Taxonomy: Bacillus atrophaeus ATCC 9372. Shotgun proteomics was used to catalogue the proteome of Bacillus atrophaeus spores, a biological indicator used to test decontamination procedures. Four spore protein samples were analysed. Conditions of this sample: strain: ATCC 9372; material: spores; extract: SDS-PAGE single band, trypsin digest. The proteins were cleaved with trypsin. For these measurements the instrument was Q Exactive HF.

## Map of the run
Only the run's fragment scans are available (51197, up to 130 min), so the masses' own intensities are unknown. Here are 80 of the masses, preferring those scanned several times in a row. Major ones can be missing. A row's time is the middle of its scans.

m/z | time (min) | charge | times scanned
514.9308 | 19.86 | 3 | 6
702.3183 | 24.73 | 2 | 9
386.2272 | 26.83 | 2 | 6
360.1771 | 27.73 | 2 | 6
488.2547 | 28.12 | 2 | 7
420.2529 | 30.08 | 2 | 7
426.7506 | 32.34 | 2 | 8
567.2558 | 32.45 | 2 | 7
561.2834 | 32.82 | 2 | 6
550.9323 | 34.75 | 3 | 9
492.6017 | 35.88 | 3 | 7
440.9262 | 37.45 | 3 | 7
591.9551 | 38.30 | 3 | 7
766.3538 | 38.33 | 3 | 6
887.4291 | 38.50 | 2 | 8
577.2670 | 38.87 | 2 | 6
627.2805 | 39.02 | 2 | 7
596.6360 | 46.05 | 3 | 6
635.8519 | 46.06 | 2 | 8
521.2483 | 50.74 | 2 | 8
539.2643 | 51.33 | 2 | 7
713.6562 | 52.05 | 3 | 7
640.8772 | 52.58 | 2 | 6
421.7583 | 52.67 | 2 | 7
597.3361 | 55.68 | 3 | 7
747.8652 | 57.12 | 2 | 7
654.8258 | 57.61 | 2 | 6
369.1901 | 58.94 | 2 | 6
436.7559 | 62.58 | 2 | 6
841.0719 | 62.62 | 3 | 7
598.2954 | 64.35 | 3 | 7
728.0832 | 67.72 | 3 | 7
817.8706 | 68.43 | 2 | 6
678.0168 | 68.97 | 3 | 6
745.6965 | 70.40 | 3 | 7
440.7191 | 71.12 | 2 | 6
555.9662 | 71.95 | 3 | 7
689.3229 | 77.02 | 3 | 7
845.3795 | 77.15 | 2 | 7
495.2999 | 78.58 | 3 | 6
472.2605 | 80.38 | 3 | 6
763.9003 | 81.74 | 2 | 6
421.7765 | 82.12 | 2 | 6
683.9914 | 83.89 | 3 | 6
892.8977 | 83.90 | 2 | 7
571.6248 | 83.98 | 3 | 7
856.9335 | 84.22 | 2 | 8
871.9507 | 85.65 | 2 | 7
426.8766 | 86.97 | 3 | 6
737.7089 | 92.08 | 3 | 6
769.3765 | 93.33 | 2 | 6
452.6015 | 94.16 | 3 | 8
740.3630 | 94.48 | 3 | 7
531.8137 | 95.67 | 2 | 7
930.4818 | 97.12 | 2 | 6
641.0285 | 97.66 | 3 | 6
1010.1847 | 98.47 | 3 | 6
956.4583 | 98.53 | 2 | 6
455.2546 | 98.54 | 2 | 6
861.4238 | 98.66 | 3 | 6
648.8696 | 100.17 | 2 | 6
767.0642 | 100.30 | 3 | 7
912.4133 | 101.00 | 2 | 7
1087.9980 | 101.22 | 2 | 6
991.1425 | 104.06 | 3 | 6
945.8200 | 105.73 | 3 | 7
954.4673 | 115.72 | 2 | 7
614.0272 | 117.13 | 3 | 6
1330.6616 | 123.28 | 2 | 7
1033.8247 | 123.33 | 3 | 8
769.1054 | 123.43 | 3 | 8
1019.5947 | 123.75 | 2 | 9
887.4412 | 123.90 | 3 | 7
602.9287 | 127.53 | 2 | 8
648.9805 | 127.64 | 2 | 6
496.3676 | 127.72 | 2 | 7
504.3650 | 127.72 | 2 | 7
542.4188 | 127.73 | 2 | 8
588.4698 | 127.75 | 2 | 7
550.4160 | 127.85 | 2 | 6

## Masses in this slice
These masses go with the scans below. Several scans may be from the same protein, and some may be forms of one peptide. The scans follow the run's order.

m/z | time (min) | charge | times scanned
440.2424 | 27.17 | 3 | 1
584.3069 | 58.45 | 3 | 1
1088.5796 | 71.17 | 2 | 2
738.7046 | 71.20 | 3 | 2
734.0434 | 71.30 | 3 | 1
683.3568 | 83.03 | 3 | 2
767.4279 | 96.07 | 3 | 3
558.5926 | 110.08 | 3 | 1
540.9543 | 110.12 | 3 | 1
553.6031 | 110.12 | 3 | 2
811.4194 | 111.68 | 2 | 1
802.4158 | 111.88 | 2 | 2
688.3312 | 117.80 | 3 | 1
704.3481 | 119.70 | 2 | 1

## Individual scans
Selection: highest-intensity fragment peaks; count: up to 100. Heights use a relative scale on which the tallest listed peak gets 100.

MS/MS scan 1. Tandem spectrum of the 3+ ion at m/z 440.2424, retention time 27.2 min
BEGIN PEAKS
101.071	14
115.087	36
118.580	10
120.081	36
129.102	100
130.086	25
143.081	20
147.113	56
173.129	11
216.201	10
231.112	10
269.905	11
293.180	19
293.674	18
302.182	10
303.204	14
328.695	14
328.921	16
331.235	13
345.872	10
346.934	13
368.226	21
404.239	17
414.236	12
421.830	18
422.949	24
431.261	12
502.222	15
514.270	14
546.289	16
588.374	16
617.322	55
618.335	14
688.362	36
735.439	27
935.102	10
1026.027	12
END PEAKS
Assignments: 129.102: y1-H2O | 147.113: y1 | 617.322: y6 | 688.362: y7 | 120.081: immonium F | 130.086: y1-NH3 | 546.289: y5 | 101.071: a1 | 303.204: y3 | 414.236: y4-NH3 | 431.261: y4
Candidate: QFKQVAADQGVK
Confidence: 99%
From: Dihydrolipoamide acetyltransferase component of pyruvate dehydrogenase complex (BATR1942_05070, A0ABM5LW19)

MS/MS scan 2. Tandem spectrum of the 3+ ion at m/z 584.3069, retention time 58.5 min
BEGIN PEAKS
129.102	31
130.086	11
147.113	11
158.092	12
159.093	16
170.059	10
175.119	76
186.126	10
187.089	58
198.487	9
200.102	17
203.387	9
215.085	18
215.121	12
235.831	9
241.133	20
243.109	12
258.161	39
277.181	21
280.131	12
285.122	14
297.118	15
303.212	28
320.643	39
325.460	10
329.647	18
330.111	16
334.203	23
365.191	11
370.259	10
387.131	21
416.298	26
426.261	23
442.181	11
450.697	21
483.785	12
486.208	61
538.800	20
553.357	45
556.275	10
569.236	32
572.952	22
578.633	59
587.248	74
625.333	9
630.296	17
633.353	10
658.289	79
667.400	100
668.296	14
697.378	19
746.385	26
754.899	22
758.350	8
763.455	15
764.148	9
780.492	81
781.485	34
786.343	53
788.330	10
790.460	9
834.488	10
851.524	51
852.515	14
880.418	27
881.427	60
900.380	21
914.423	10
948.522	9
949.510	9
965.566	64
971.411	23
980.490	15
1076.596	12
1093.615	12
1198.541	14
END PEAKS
Assignments: 667.400: y5 | 780.492: y6 | 658.289: b7 | 175.119: y1 | 587.248: b6 | 965.566: y8 | 486.208: b5 | 578.633: prec-NH3³⁺ | 786.343: b8 | 851.524: y7 | 553.357: y4 | 569.236: b6-H2O | 303.212: y2 | 416.298: y3 | 334.203: y5²⁺ | 971.411: b10 | 426.261: y7²⁺ | 900.380: b9 | 277.181: y4²⁺ | 538.800: y9-NH3²⁺ | 697.378: y13²⁺ | 200.102: int(AQ) | 763.455: y6-NH3 | 1198.541: b12 | 1076.596: y9-NH3 | 1093.615: y9 | 158.092: y1-NH3 | 243.109: int(QN) | 365.191: int(LNH) | 834.488: y7-NH3 | 633.353: y11²⁺ | 948.522: y8-NH3 | 758.350: a8
Candidate: M(ox)ID(-h2o)GATAQNALNHIKR
Confidence: 55%
From: Dihydrolipoamide acetyltransferase component of pyruvate dehydrogenase complex (BATR1942_05070, A0ABM5LW19), if the peptide is right

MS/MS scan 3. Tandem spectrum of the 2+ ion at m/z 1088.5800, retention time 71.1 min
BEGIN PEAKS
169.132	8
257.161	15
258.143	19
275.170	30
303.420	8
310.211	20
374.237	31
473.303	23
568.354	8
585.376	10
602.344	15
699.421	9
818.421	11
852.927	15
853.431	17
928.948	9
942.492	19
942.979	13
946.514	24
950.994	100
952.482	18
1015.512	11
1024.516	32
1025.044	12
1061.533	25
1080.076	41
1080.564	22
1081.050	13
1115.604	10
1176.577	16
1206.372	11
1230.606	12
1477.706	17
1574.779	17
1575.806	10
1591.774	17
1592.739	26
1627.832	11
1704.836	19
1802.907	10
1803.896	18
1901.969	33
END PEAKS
Assignments: 950.994: y17²⁺ | 1080.076: prec-NH3²⁺ | 1901.969: b17 | 1024.516: y18²⁺ | 374.237: y3 | 275.170: y2 | 1061.533: y9 | 946.514: y8 | 473.303: y4 | 310.211: int(PVL) | 1704.836: y15 | 942.492: b17-H2O²⁺ | 258.143: y2-NH3 | 1803.896: y16 | 853.431: y15²⁺ 13C | 1477.706: y13 | 1591.774: y14 | 1574.779: b14 | 1176.577: y10 | 602.344: y5 | 257.161: y2-H2O | 852.927: y15²⁺ | 942.979: b17-NH3²⁺ | 1230.606: b11 | 818.421: y7 | 1015.512: b18²⁺ | 585.376: b5 | 1115.604: b10 | 1802.907: b16 | 699.421: b6 | 568.354: b5-NH3
Candidate: KFPVLNTSIDDKTDEVVQK
Confidence: 99%
From: Dihydrolipoamide acetyltransferase component of pyruvate dehydrogenase complex (BATR1942_05070, A0ABM5LW19)

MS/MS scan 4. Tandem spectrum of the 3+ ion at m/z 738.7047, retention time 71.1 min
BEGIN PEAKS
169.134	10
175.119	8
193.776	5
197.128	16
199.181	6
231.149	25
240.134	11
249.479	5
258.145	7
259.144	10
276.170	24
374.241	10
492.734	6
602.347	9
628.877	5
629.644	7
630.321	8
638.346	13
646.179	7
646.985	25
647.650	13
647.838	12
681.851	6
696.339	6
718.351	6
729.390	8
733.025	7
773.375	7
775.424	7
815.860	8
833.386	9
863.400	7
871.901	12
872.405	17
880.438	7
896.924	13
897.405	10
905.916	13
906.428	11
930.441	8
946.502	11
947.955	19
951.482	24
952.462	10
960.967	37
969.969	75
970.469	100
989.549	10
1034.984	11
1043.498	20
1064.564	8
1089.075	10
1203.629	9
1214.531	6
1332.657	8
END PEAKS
Assignments: 970.469: b17²⁺ | 969.969: y17²⁺ | 960.967: y17-H2O²⁺ | 646.985: y17³⁺ | 276.170: b2 | 1043.498: y18²⁺ | 872.405: y15²⁺ 13C | 197.128: int(PV) | 871.901: y15²⁺ | 1034.984: y18-NH3²⁺ | 946.502: y8 | 374.241: y3 | 259.144: b2-NH3 | 169.134: int(PV-CO) | 602.347: y5 | 863.400: y15-NH3²⁺ | 258.145: y2-NH3 | 733.025: prec-NH3³⁺ | 1214.531: y10
Candidate: KFPVLNTSIDDKTDEVVQK with a calcium ion in place of two protons (+37.947 Da); the site is not settled
Confidence: 40%
From: Dihydrolipoamide acetyltransferase component of pyruvate dehydrogenase complex (BATR1942_05070, A0ABM5LW19), if the peptide is right

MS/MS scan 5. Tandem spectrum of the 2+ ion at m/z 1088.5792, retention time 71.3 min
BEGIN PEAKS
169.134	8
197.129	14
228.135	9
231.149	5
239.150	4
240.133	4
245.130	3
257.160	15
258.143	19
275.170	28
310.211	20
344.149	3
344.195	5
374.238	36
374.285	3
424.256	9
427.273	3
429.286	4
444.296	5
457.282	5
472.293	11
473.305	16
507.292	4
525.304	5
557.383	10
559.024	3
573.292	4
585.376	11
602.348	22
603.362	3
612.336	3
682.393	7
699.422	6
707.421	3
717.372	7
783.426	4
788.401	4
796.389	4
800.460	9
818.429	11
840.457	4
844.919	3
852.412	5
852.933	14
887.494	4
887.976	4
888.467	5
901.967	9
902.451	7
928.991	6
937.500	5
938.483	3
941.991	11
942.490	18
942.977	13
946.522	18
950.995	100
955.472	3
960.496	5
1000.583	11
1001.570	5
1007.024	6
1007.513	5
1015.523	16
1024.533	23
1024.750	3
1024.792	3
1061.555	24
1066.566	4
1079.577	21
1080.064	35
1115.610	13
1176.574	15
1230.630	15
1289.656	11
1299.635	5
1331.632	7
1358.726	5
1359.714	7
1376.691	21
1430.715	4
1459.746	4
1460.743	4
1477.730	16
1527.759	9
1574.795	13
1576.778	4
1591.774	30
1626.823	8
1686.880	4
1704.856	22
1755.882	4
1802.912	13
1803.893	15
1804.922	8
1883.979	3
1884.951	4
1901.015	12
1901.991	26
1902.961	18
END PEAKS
Same precursor as scan 3 and at about the same time. The peaks in common include scan 3's y9, y10, y13, y14, y15, y15²⁺, y17²⁺ and y18²⁺.
Assignments: 950.995: y17²⁺ | 374.238: y3 | 1080.064: prec-NH3²⁺ | 1591.774: y14 | 275.170: y2 | 1901.991: b17 | 1061.555: y9 | 1024.533: y18²⁺ | 602.348: y5 | 1704.856: y15 | 1079.577: prec-H2O²⁺ | 1376.691: y12 | 310.211: int(PVL) | 258.143: y2-NH3 | 942.490: b17-H2O²⁺ | 946.522: y8 | 473.305: y4 | 1477.730: y13 | 1015.523: b18²⁺ | 1176.574: y10 | 257.160: y2-H2O | 1230.630: b11 | 197.129: int(PV) | 852.933: y15²⁺ | 1115.610: b10 | 1574.795: b14 | 1802.912: b16 | 942.977: b17-NH3²⁺ | 1901.015: y17 | 1289.656: y11 | 1000.583: b9 | 941.991: y17-H2O²⁺ | 585.376: b5 | 818.429: y7 | 472.293: b4 | 557.383: a5 | 424.256: int(PVLN) | 800.460: b7 | 228.135: int(LN) | 901.967: b16²⁺ | 169.134: int(PV-CO) | 717.372: y6 | 682.393: b6-NH3 | 699.422: b6 | 1007.024: b18-NH3²⁺ | 344.195: int(FPV) | 525.304: int(PVLNT) | 1358.726: b12 | 444.296: a4 | 852.412: b15²⁺ | 457.282: int(FPVL) | 796.389: y14²⁺ | 887.494: b8 | 1460.743: y13-H2O 13C | 1686.880: y15-H2O | 1884.951: b17-NH3 | 1459.746: y13-H2O | 783.426: b7-NH3 | 1883.979: b17-H2O | 245.130: int(FP) | 612.336: int(PVLNTS)
Candidate: KFPVLNTSIDDKTDEVVQK
Confidence: 99%
From: Dihydrolipoamide acetyltransferase component of pyruvate dehydrogenase complex (BATR1942_05070, A0ABM5LW19)

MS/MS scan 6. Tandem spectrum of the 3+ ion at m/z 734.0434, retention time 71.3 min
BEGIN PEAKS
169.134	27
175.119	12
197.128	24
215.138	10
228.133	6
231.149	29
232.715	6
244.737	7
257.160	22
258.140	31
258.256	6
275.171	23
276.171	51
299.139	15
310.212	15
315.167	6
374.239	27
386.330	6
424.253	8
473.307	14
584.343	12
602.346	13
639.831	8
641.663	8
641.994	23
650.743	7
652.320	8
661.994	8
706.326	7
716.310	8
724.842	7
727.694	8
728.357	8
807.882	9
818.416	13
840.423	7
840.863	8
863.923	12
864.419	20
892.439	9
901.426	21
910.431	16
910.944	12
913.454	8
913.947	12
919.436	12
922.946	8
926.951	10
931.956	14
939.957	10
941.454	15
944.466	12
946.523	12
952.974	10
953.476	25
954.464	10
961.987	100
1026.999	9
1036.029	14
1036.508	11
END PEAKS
Assignments: 276.171: b2 | 258.140: y2-NH3 | 374.239: y3 | 275.171: y2 | 257.160: y2-H2O | 864.419: b15²⁺ | 310.212: int(PVL) | 473.307: y4 | 602.346: y5 | 818.416: y7 | 584.343: y5-H2O | 913.947: b16²⁺ | 946.523: y8 | 1036.508: y18²⁺ | 954.464: b17-H2O²⁺ | 728.357: prec-NH3³⁺ | 424.253: int(PVLN) | 228.133: b4-NH3²⁺
Candidate: KFPVLNTSIDDKTDEVVQK and an aluminium ion in place of three protons (+23.958 Da), position not fixed by the fragments
Confidence: 40%
From: Dihydrolipoamide acetyltransferase component of pyruvate dehydrogenase complex (BATR1942_05070, A0ABM5LW19), if the peptide is right

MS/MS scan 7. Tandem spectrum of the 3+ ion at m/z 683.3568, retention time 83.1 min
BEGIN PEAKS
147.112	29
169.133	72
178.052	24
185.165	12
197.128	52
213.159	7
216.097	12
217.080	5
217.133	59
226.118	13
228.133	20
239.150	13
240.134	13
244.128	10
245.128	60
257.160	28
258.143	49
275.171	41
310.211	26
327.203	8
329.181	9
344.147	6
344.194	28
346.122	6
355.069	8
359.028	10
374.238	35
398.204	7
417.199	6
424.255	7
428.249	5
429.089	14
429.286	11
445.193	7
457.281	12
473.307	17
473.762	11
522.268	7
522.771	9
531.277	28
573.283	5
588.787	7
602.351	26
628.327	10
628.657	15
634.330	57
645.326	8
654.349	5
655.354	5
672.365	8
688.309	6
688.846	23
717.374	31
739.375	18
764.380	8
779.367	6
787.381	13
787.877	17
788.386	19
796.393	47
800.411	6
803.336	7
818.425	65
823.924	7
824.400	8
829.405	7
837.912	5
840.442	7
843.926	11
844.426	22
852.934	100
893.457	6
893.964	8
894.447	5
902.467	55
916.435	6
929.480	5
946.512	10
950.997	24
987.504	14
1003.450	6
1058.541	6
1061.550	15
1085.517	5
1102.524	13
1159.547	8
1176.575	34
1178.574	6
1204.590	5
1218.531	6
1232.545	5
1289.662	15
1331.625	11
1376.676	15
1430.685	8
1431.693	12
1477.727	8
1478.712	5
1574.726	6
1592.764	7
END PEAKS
Against scan 5, the neutral mass is about 128.10 Da lighter. Shared peaks include scan 5's y9, y10, y11, y12, y13, y14²⁺, y15²⁺ and y17²⁺. Shifted by that mass: scan 5's b4 to 344.194 (b3 here), b5 to 457.281 (b4 here), b7 to 672.365 (b6 here), b10 to 987.504 (b9 here), b11 to 1102.524 (b10 here).
Assignments: 852.934: y15²⁺ | 169.133: int(PV-CO) | 818.425: y7 | 245.128: b2 | 217.133: a2 | 634.330: y17³⁺ | 902.467: y16²⁺ | 197.128: int(PV) | 258.143: y2-NH3 | 796.393: y14²⁺ | 275.171: y2 | 374.238: y3 | 1176.575: y10 | 717.374: y6 | 147.112: y1 | 257.160: y2-H2O | 531.277: y9²⁺ | 344.194: b3 | 310.211: int(PVL) | 602.351: y5 | 950.997: y17²⁺ | 688.846: y12²⁺ | 844.426: y15-NH3²⁺ | 228.133: int(LN) | 788.386: b14²⁺ | 739.375: y13²⁺ | 787.877: y14-NH3²⁺ | 473.307: y4 | 1061.550: y9 | 1289.662: y11 | 1376.676: y12 | 987.504: b9 | 787.381: y14-H2O²⁺ | 1102.524: b10 | 185.165: int(VL-CO) | 457.281: b4 | 216.097: int(NT) | 843.926: y15-H2O²⁺ | 429.286: a4 | 473.762: y8²⁺ | 946.512: y8 | 244.128: int(DK) | 522.771: y9-NH3²⁺ | 329.181: int(LNT) | 327.203: int(VLN) | 645.326: y11²⁺ | 672.365: b6 | 1159.547: y10-NH3 | 893.964: y16-NH3²⁺ | 1477.727: y13 | 424.255: int(PVLN) | 213.159: int(VL) | 445.193: int(TDEV) | 522.268: y9-H2O²⁺ | 829.405: b15-NH3²⁺ | 588.787: y10²⁺ | 346.122: int(TDE) | 344.147: int(IDD) | 893.457: y16-H2O²⁺ | 779.367: b14-H2O²⁺ | 1574.726: y14-NH3 | 800.411: y7-H2O | 417.199: int(TSID) | 929.480: y8-NH3 | 655.354: b6-NH3 | 217.080: int(TD) | 654.349: b6-H2O | 1085.517: b10-NH3 | 428.249: int(VLNT) | 837.912: b15²⁺
Candidate: FPVLNTSIDDKTDEVVQK
Confidence: 99%
From: Dihydrolipoamide acetyltransferase component of pyruvate dehydrogenase complex (BATR1942_05070, A0ABM5LW19)

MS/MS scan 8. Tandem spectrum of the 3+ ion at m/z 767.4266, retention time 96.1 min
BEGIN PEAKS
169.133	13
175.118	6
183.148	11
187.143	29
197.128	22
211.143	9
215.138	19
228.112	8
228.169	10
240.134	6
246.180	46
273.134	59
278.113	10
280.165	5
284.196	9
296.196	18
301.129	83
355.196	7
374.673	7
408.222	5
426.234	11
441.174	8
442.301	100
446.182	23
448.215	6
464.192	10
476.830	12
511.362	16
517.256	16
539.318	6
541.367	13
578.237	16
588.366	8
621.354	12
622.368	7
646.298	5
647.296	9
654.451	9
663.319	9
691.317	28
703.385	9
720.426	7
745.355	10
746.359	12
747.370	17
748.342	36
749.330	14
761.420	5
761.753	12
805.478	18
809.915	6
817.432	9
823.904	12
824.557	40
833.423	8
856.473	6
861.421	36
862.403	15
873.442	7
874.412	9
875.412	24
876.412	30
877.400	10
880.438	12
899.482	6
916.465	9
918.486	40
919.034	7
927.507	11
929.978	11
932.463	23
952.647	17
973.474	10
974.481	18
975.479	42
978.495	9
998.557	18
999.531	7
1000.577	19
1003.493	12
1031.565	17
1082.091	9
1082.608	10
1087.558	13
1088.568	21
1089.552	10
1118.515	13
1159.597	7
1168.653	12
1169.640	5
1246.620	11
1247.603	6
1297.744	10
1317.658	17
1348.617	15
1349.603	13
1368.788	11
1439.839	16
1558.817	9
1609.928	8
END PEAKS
Assignments: 442.301: y4 | 301.129: b2 | 273.134: a2 | 246.180: y2 | 824.557: y8 | 861.421: b7 | 748.342: b6 | 691.317: b5 | 446.182: b3-H2O | 932.463: b8 | 197.128: int(VP) | 1000.577: y19²⁺ | 296.196: int(VPV) | 805.478: y16²⁺ | 952.647: y9 | 578.237: b4 | 1439.839: y14 | 1348.617: b12 | 541.367: y5 | 169.133: int(VP-CO) | 1118.515: b10 | 476.830: y9²⁺ | 823.904: b15²⁺ | 880.438: b16²⁺ | 761.753: prec-NH3³⁺ | 1003.493: b9 | 1368.788: y13 | 929.978: b17²⁺ | 278.113: int(YN) | 464.192: b3 | 228.169: y2-H2O | 284.196: int(IGI) | 663.319: a5 | 1082.091: y20²⁺ | 654.451: y6 | 441.174: int(YYN) | 1609.928: y16 | 833.423: a7 | 919.034: y18²⁺ | 720.426: y14²⁺ | 374.673: b6²⁺ | 448.215: int(YNIG) | 761.420: prec-H2O³⁺
Candidate: HYYNIGIAADTEKGLLVPVVK
Confidence: 99%
From: Dihydrolipoamide acetyltransferase component of pyruvate dehydrogenase complex (BATR1942_05070, A0ABM5LW19)

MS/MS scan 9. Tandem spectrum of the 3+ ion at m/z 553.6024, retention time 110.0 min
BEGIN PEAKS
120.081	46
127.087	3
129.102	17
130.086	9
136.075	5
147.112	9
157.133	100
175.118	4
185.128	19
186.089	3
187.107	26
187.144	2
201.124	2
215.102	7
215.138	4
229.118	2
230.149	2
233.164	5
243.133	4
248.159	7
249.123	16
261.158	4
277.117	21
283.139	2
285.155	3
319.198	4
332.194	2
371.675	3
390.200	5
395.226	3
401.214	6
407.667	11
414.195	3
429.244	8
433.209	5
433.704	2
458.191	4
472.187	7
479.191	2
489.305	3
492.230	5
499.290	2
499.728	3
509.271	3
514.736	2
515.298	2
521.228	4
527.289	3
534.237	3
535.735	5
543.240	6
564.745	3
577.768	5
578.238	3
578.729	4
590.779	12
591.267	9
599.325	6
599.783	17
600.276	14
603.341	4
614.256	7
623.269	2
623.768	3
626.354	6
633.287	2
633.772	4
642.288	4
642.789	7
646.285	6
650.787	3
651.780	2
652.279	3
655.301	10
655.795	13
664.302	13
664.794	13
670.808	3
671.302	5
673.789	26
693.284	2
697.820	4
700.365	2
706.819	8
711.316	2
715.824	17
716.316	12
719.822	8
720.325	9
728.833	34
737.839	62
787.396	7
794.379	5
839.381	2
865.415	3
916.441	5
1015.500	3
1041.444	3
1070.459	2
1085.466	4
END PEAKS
Assignments: 157.133: a2 | 737.839: y13²⁺ | 120.081: immonium F | 728.833: y13-H2O²⁺ | 277.117: int(FE) | 185.128: b2 | 129.102: y1-H2O | 599.783: y11²⁺ | 249.123: int(FE-CO) | 664.302: y12²⁺ | 655.795: y12-NH3²⁺ | 590.779: y11-H2O²⁺ | 655.301: y12-H2O²⁺ | 591.267: y11-NH3²⁺ | 147.112: y1 | 130.086: y1-NH3 | 248.159: y2 | 543.240: y10²⁺ | 233.164: int(IF-CO) | 492.230: y13³⁺ | 390.200: int(IFE) | 794.379: y14²⁺ | 215.138: int(EI-CO) | 1085.466: y10 | 243.133: int(EI) | 603.341: y6 | 261.158: int(IF) | 319.198: y3 | 285.155: int(ING) | 489.305: y5 | 534.237: y10-H2O²⁺ | 414.195: int(EING) | 499.728: y9²⁺ | 332.194: b3 | 230.149: y2-H2O | 201.124: int(IS)
Candidate: AIFEISDEINGLATK with a calcium ion in place of two protons (+37.947 Da) (unlocalised)
Confidence: 90%
From: Dihydrolipoamide acetyltransferase component of pyruvate dehydrogenase complex (BATR1942_05070, A0ABM5LW19)

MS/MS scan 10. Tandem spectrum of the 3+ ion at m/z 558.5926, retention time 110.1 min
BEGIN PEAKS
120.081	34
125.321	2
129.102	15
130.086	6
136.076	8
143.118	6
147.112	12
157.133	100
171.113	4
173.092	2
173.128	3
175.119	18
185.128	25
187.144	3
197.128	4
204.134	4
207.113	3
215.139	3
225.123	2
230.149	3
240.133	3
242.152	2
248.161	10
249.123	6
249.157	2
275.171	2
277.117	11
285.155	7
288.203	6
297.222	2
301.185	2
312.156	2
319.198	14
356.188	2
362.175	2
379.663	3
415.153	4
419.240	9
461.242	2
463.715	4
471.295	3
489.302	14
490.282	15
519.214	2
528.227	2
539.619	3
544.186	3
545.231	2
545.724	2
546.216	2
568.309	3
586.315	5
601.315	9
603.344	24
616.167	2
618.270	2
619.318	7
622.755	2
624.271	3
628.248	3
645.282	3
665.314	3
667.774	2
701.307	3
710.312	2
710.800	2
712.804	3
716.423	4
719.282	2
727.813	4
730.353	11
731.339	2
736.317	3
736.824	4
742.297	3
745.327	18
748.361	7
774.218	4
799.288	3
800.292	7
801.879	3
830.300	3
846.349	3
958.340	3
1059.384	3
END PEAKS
Against scan 9, the neutral mass is about 14.97 Da heavier. Recurring here: scan 9's b2, y1, y2, y3, y5 and y6. Moved by the same mass, divided by the ion's charge: that scan's y13²⁺ to 745.327, y14²⁺ to 801.879.
Assignments: 157.133: a2 | 120.081: immonium F | 185.128: b2 | 603.344: y6 | 745.327: y13²⁺ | 129.102: y1-H2O | 489.302: y5 | 319.198: y3 | 147.112: y1 | 277.117: int(FE) | 248.161: y2 | 285.155: int(ING) | 249.123: int(FE-CO) | 143.118: int(GL-CO) | 130.086: y1-NH3 | 586.315: y6-NH3 | 716.423: y7 | 736.824: y13-NH3²⁺ | 171.113: int(GL) | 736.317: y13-H2O²⁺ | 958.340: b8 | 471.295: y5-H2O | 230.149: y2-H2O | 801.879: y14²⁺ | 461.242: b4 | 242.152: int(GLA) | 301.185: y3-H2O | 173.092: int(AT)
Candidate: AIFEISDEINGLATK with an iron(III) ion in place of three protons (+52.911 Da) (unlocalised)
Confidence: 90%
From: Dihydrolipoamide acetyltransferase component of pyruvate dehydrogenase complex (BATR1942_05070, A0ABM5LW19)

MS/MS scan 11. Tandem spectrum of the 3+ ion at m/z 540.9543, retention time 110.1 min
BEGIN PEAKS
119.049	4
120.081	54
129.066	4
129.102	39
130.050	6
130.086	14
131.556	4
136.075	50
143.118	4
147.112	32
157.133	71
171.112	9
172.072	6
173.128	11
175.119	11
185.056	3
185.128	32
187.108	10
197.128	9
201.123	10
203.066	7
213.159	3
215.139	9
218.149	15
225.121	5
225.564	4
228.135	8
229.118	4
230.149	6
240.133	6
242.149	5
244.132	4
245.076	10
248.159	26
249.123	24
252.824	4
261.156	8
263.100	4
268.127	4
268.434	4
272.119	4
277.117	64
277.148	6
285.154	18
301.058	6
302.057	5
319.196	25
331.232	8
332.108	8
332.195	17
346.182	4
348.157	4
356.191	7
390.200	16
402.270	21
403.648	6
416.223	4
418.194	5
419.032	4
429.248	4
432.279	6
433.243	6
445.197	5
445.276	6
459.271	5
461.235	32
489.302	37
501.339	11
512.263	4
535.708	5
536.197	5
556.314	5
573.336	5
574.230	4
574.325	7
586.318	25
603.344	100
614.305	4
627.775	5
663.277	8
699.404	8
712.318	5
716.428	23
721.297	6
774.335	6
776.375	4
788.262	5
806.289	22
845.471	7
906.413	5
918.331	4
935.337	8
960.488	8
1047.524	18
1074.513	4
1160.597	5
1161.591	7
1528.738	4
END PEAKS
Compared with scan 9, this peptide measures about 37.94 Da lighter. Shared peaks include that scan's b2, b3, y1, y2, y3, y5 and y6. Shifted by that mass: that scan's y10 to 1047.524.
Assignments: 603.344: y6 | 157.133: a2 | 277.117: int(FE) | 120.081: immonium F | 129.102: y1-H2O | 489.302: y5 | 147.112: y1 | 185.128: b2 | 461.235: b4 | 248.159: y2 | 319.196: y3 | 586.318: y6-NH3 | 249.123: int(FE-CO) | 716.428: y7 | 285.154: int(ING) | 1047.524: y10 | 332.195: b3 | 390.200: int(IFE) | 130.086: y1-NH3 | 173.128: int(IS-CO) | 245.076: int(DE) | 201.123: int(IS) | 171.112: int(GL) | 332.108: int(SDE) | 960.488: y9 | 228.135: int(IN) | 699.404: y7-NH3 | 574.325: b5 | 845.471: y8 | 203.066: int(SD) | 356.191: int(NGLA) | 172.072: int(NG) | 432.279: y4 | 433.243: a4 | 230.149: y2-H2O | 556.314: b5-H2O | 242.149: int(GLA) | 1160.597: y11 | 143.118: int(GL-CO) | 776.375: b7 | 185.056: int(SD-H2O)
Candidate: AIFEISDEINGLATK
Confidence: 99%
From: Dihydrolipoamide acetyltransferase component of pyruvate dehydrogenase complex (BATR1942_05070, A0ABM5LW19)

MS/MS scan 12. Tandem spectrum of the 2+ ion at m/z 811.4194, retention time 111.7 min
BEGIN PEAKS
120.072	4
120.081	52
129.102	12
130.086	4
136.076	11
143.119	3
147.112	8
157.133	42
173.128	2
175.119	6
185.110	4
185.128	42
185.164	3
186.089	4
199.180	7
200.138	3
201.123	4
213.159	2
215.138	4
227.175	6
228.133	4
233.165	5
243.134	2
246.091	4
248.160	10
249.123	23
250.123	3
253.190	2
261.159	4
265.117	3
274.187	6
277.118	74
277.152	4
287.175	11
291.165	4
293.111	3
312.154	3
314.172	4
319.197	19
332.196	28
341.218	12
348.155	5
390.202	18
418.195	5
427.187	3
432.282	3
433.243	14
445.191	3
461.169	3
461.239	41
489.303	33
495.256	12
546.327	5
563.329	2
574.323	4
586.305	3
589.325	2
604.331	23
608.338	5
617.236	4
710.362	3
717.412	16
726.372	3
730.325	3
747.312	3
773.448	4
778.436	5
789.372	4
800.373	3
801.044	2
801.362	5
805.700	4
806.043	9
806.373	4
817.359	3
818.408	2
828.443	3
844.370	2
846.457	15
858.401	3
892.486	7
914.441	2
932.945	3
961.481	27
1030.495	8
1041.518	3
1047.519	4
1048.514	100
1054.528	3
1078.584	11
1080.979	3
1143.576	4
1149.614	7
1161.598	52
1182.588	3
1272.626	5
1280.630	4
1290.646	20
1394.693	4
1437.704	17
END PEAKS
Compared with scan 11, the neutral mass is about 0.98 Da heavier. Shared peaks include that scan's b3, b4, b5, y1, y2, y3, y4 and y5. Shifted by that mass: scan 11's y6 to 604.331, y7 to 717.412, y8 to 846.457, y9 to 961.481, y10 to 1048.514.
Assignments: 1048.514: y10 | 277.118: int(FE) | 120.081: immonium F | 1161.598: y11 | 185.128: b2 | 157.133: a2 | 461.239: b4 | 489.303: y5 | 332.196: b3 | 961.481: y9 | 604.331: y6 | 249.123: int(FE-CO) | 1290.646: y12 | 319.197: y3 | 390.202: int(IFE) | 1437.704: y13 | 717.412: y7 | 846.457: y8 | 433.243: a4 | 129.102: y1-H2O | 248.160: y2 | 147.112: y1 | 1030.495: y10-H2O | 1272.626: y12-H2O | 546.327: a5 | 233.165: int(IF-CO) | 574.323: b5 | 1143.576: y11-H2O | 261.159: int(IF) | 201.123: int(IS) | 130.086: y1-NH3 | 215.138: int(EI-CO) | 445.191: int(EISD) | 432.282: y4 | 828.443: y8-H2O | 173.128: int(IS-CO) | 243.134: int(EI)
Candidate: AIFEISDEIN(deam)GLATK
Confidence: 99%
From: Dihydrolipoamide acetyltransferase component of pyruvate dehydrogenase complex (BATR1942_05070, A0ABM5LW19)

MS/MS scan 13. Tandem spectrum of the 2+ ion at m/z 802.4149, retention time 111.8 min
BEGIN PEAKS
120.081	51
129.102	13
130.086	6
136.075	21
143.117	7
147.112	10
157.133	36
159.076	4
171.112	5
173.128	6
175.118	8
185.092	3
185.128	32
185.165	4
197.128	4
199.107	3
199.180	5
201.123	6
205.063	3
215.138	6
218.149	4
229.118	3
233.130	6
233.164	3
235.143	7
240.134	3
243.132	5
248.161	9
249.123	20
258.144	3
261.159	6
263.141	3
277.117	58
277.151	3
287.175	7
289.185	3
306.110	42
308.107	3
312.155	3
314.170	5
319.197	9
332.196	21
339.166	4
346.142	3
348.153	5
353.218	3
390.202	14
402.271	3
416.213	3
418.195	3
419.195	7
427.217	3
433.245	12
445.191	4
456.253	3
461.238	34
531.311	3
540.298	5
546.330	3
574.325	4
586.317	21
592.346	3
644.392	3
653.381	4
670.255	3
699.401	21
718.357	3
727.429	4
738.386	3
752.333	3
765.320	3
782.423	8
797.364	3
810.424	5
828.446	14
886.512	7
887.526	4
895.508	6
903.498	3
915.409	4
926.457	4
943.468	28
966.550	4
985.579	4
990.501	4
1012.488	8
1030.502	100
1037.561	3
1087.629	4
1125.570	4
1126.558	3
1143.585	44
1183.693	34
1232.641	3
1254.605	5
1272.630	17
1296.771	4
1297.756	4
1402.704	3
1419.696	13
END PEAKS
Against scan 11, the neutral mass is about 17.03 Da lighter. Recurring here: that scan's b2, b3, b4, b5, y1, y2 and y3. Shifted by that mass: scan 11's y6 to 586.317, y7 to 699.401, y8 to 828.446, y9 to 943.468, y10 to 1030.502.
Assignments: 1030.502: y10 | 277.117: int(FE) | 120.081: immonium F | 1143.585: y11 | 157.133: a2 | 461.238: b4 | 185.128: b2 | 943.468: y9 | 332.196: b3 | 699.401: y7 | 586.317: y6 | 249.123: int(FE-CO) | 1272.630: y12 | 390.202: int(IFE) | 828.446: y8 | 1419.696: y13 | 129.102: y1-H2O | 433.245: a4 | 147.112: y1 | 248.161: y2 | 319.197: y3 | 1012.488: y10-H2O | 143.117: int(GL-CO) | 173.128: int(IS-CO) | 201.123: int(IS) | 261.159: int(IF) | 215.138: int(EI-CO) | 130.086: y1-NH3 | 171.112: int(GL) | 243.132: int(EI) | 445.191: int(EISD) | 1125.570: y11-H2O | 574.325: b5 | 339.166: int(N(-nh3)GLA) | 546.330: a5 | 1126.558: y11-NH3 | 233.164: int(IF-CO)
Candidate: AIFEISDEIN(-nh3)GLATK
Confidence: 70%
From: Dihydrolipoamide acetyltransferase component of pyruvate dehydrogenase complex (BATR1942_05070, A0ABM5LW19), if the peptide is right

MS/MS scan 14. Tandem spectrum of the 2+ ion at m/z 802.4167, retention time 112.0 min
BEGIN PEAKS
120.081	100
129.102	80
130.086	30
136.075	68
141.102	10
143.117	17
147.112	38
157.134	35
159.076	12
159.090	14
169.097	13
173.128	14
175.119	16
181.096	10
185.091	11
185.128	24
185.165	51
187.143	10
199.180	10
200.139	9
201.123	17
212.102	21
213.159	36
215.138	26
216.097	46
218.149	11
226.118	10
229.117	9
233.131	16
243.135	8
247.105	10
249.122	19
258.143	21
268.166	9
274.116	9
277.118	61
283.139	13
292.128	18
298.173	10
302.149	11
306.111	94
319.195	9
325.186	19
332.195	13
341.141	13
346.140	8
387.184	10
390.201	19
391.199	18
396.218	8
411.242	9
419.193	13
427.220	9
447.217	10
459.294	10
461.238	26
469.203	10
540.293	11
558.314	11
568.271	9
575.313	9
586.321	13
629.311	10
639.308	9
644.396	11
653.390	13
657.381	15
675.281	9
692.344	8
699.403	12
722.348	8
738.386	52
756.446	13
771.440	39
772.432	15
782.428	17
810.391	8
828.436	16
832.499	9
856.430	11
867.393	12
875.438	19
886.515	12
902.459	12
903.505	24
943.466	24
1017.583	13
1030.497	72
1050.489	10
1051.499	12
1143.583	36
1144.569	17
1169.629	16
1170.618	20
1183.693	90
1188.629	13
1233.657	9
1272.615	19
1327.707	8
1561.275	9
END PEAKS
Compared with scan 11, the neutral mass is about 17.02 Da lighter. Shared peaks include scan 11's b2, b3, b4, y1 and y3. Moved by the same mass: scan 11's y6 to 586.321, y7 to 699.403, y8 to 828.436, y9 to 943.466, y10 to 1030.497.
Assignments: 120.081: immonium F | 129.102: y1-H2O | 1030.497: y10 | 147.112: y1 | 1143.583: y11 | 157.134: a2 | 130.086: y1-NH3 | 461.238: b4 | 185.128: b2 | 943.466: y9 | 390.201: int(IFE) | 1272.615: y12 | 828.436: y8 | 332.195: b3 | 586.321: y6 | 699.403: y7 | 319.195: y3
Candidate: AIFEISDEIN(-nh3)GLATK
Confidence: 65%
From: Dihydrolipoamide acetyltransferase component of pyruvate dehydrogenase complex (BATR1942_05070, A0ABM5LW19), if the peptide is right

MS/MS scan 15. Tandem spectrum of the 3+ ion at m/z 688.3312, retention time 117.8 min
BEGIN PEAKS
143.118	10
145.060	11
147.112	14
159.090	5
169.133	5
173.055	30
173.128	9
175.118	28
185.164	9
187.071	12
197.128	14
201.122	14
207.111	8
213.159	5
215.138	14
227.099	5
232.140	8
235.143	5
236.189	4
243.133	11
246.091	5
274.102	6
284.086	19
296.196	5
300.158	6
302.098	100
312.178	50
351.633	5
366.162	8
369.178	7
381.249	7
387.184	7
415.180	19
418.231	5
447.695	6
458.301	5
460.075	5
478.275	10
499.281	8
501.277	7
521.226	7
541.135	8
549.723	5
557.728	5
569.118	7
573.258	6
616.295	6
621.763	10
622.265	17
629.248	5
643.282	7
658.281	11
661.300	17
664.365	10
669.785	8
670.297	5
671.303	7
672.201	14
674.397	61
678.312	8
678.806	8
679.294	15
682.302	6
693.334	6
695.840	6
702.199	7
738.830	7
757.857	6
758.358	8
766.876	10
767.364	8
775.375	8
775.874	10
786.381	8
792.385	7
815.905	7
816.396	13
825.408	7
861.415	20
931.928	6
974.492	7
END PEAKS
Assignments: nothing assigned
Candidate: unidentified

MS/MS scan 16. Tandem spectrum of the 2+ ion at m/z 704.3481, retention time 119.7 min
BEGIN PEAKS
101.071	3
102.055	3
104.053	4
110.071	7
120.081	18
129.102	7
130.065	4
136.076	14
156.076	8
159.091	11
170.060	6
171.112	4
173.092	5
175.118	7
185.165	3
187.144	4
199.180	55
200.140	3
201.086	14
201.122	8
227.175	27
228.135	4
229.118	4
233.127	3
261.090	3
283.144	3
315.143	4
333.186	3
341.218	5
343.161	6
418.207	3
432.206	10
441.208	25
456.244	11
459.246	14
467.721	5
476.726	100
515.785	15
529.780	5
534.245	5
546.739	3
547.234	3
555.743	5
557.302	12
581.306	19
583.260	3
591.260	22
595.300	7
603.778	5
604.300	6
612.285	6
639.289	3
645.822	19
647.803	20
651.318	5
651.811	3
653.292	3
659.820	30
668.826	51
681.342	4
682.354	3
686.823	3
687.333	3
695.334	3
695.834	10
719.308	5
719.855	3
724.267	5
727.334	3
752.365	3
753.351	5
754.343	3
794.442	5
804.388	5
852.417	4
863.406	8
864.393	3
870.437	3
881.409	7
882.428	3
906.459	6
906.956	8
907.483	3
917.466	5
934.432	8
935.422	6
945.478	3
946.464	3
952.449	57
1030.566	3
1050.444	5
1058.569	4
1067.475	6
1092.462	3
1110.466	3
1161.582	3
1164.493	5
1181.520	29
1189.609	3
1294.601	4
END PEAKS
Assignments: nothing assigned
Candidate: unidentified

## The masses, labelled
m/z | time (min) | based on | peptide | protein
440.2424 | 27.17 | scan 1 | QFKQVAADQGVK | Dihydrolipoamide acetyltransferase component of pyruvate dehydrogenase complex (A0ABM5LW19)
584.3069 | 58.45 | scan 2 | M(ox)ID(-h2o)GATAQNALNHIKR (uncertain) | Dihydrolipoamide acetyltransferase component of pyruvate dehydrogenase complex (A0ABM5LW19), if the peptide is right
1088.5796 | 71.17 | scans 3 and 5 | KFPVLNTSIDDKTDEVVQK | Dihydrolipoamide acetyltransferase component of pyruvate dehydrogenase complex (A0ABM5LW19)
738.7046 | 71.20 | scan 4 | KFPVLNTSIDDKTDEVVQK plus a calcium ion in place of two protons (+37.947 Da), site not determined (only a guess) | Dihydrolipoamide acetyltransferase component of pyruvate dehydrogenase complex (A0ABM5LW19), if the peptide is right
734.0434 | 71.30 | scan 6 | KFPVLNTSIDDKTDEVVQK with an aluminium ion in place of three protons (+23.958 Da); the site is not settled (only a guess) | Dihydrolipoamide acetyltransferase component of pyruvate dehydrogenase complex (A0ABM5LW19), if the peptide is right
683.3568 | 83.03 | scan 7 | FPVLNTSIDDKTDEVVQK | Dihydrolipoamide acetyltransferase component of pyruvate dehydrogenase complex (A0ABM5LW19)
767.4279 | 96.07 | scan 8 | HYYNIGIAADTEKGLLVPVVK | Dihydrolipoamide acetyltransferase component of pyruvate dehydrogenase complex (A0ABM5LW19)
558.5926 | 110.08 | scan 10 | AIFEISDEINGLATK + an iron(III) ion in place of three protons (+52.911 Da) (site open) | Dihydrolipoamide acetyltransferase component of pyruvate dehydrogenase complex (A0ABM5LW19)
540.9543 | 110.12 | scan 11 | AIFEISDEINGLATK | Dihydrolipoamide acetyltransferase component of pyruvate dehydrogenase complex (A0ABM5LW19)
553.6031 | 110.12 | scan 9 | AIFEISDEINGLATK plus a calcium ion in place of two protons (+37.947 Da), site not determined | Dihydrolipoamide acetyltransferase component of pyruvate dehydrogenase complex (A0ABM5LW19)
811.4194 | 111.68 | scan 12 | AIFEISDEIN(deam)GLATK | Dihydrolipoamide acetyltransferase component of pyruvate dehydrogenase complex (A0ABM5LW19)
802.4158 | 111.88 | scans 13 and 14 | AIFEISDEIN(-nh3)GLATK (uncertain) | Dihydrolipoamide acetyltransferase component of pyruvate dehydrogenase complex (A0ABM5LW19), if the peptide is right
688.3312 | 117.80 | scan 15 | unassigned | -
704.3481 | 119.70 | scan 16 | unassigned | -

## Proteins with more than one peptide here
- Scans 1, 3, 5, 7, 8, 9, 10, 11 and 12: 5 peptides of Dihydrolipoamide acetyltransferase component of pyruvate dehydrogenase complex (BATR1942_05070, A0ABM5LW19). These scans cover residues 257-268, 285-324 and 330-344 of its 444 residues. Scans 2, 4, 6, 13 and 14 may belong here too.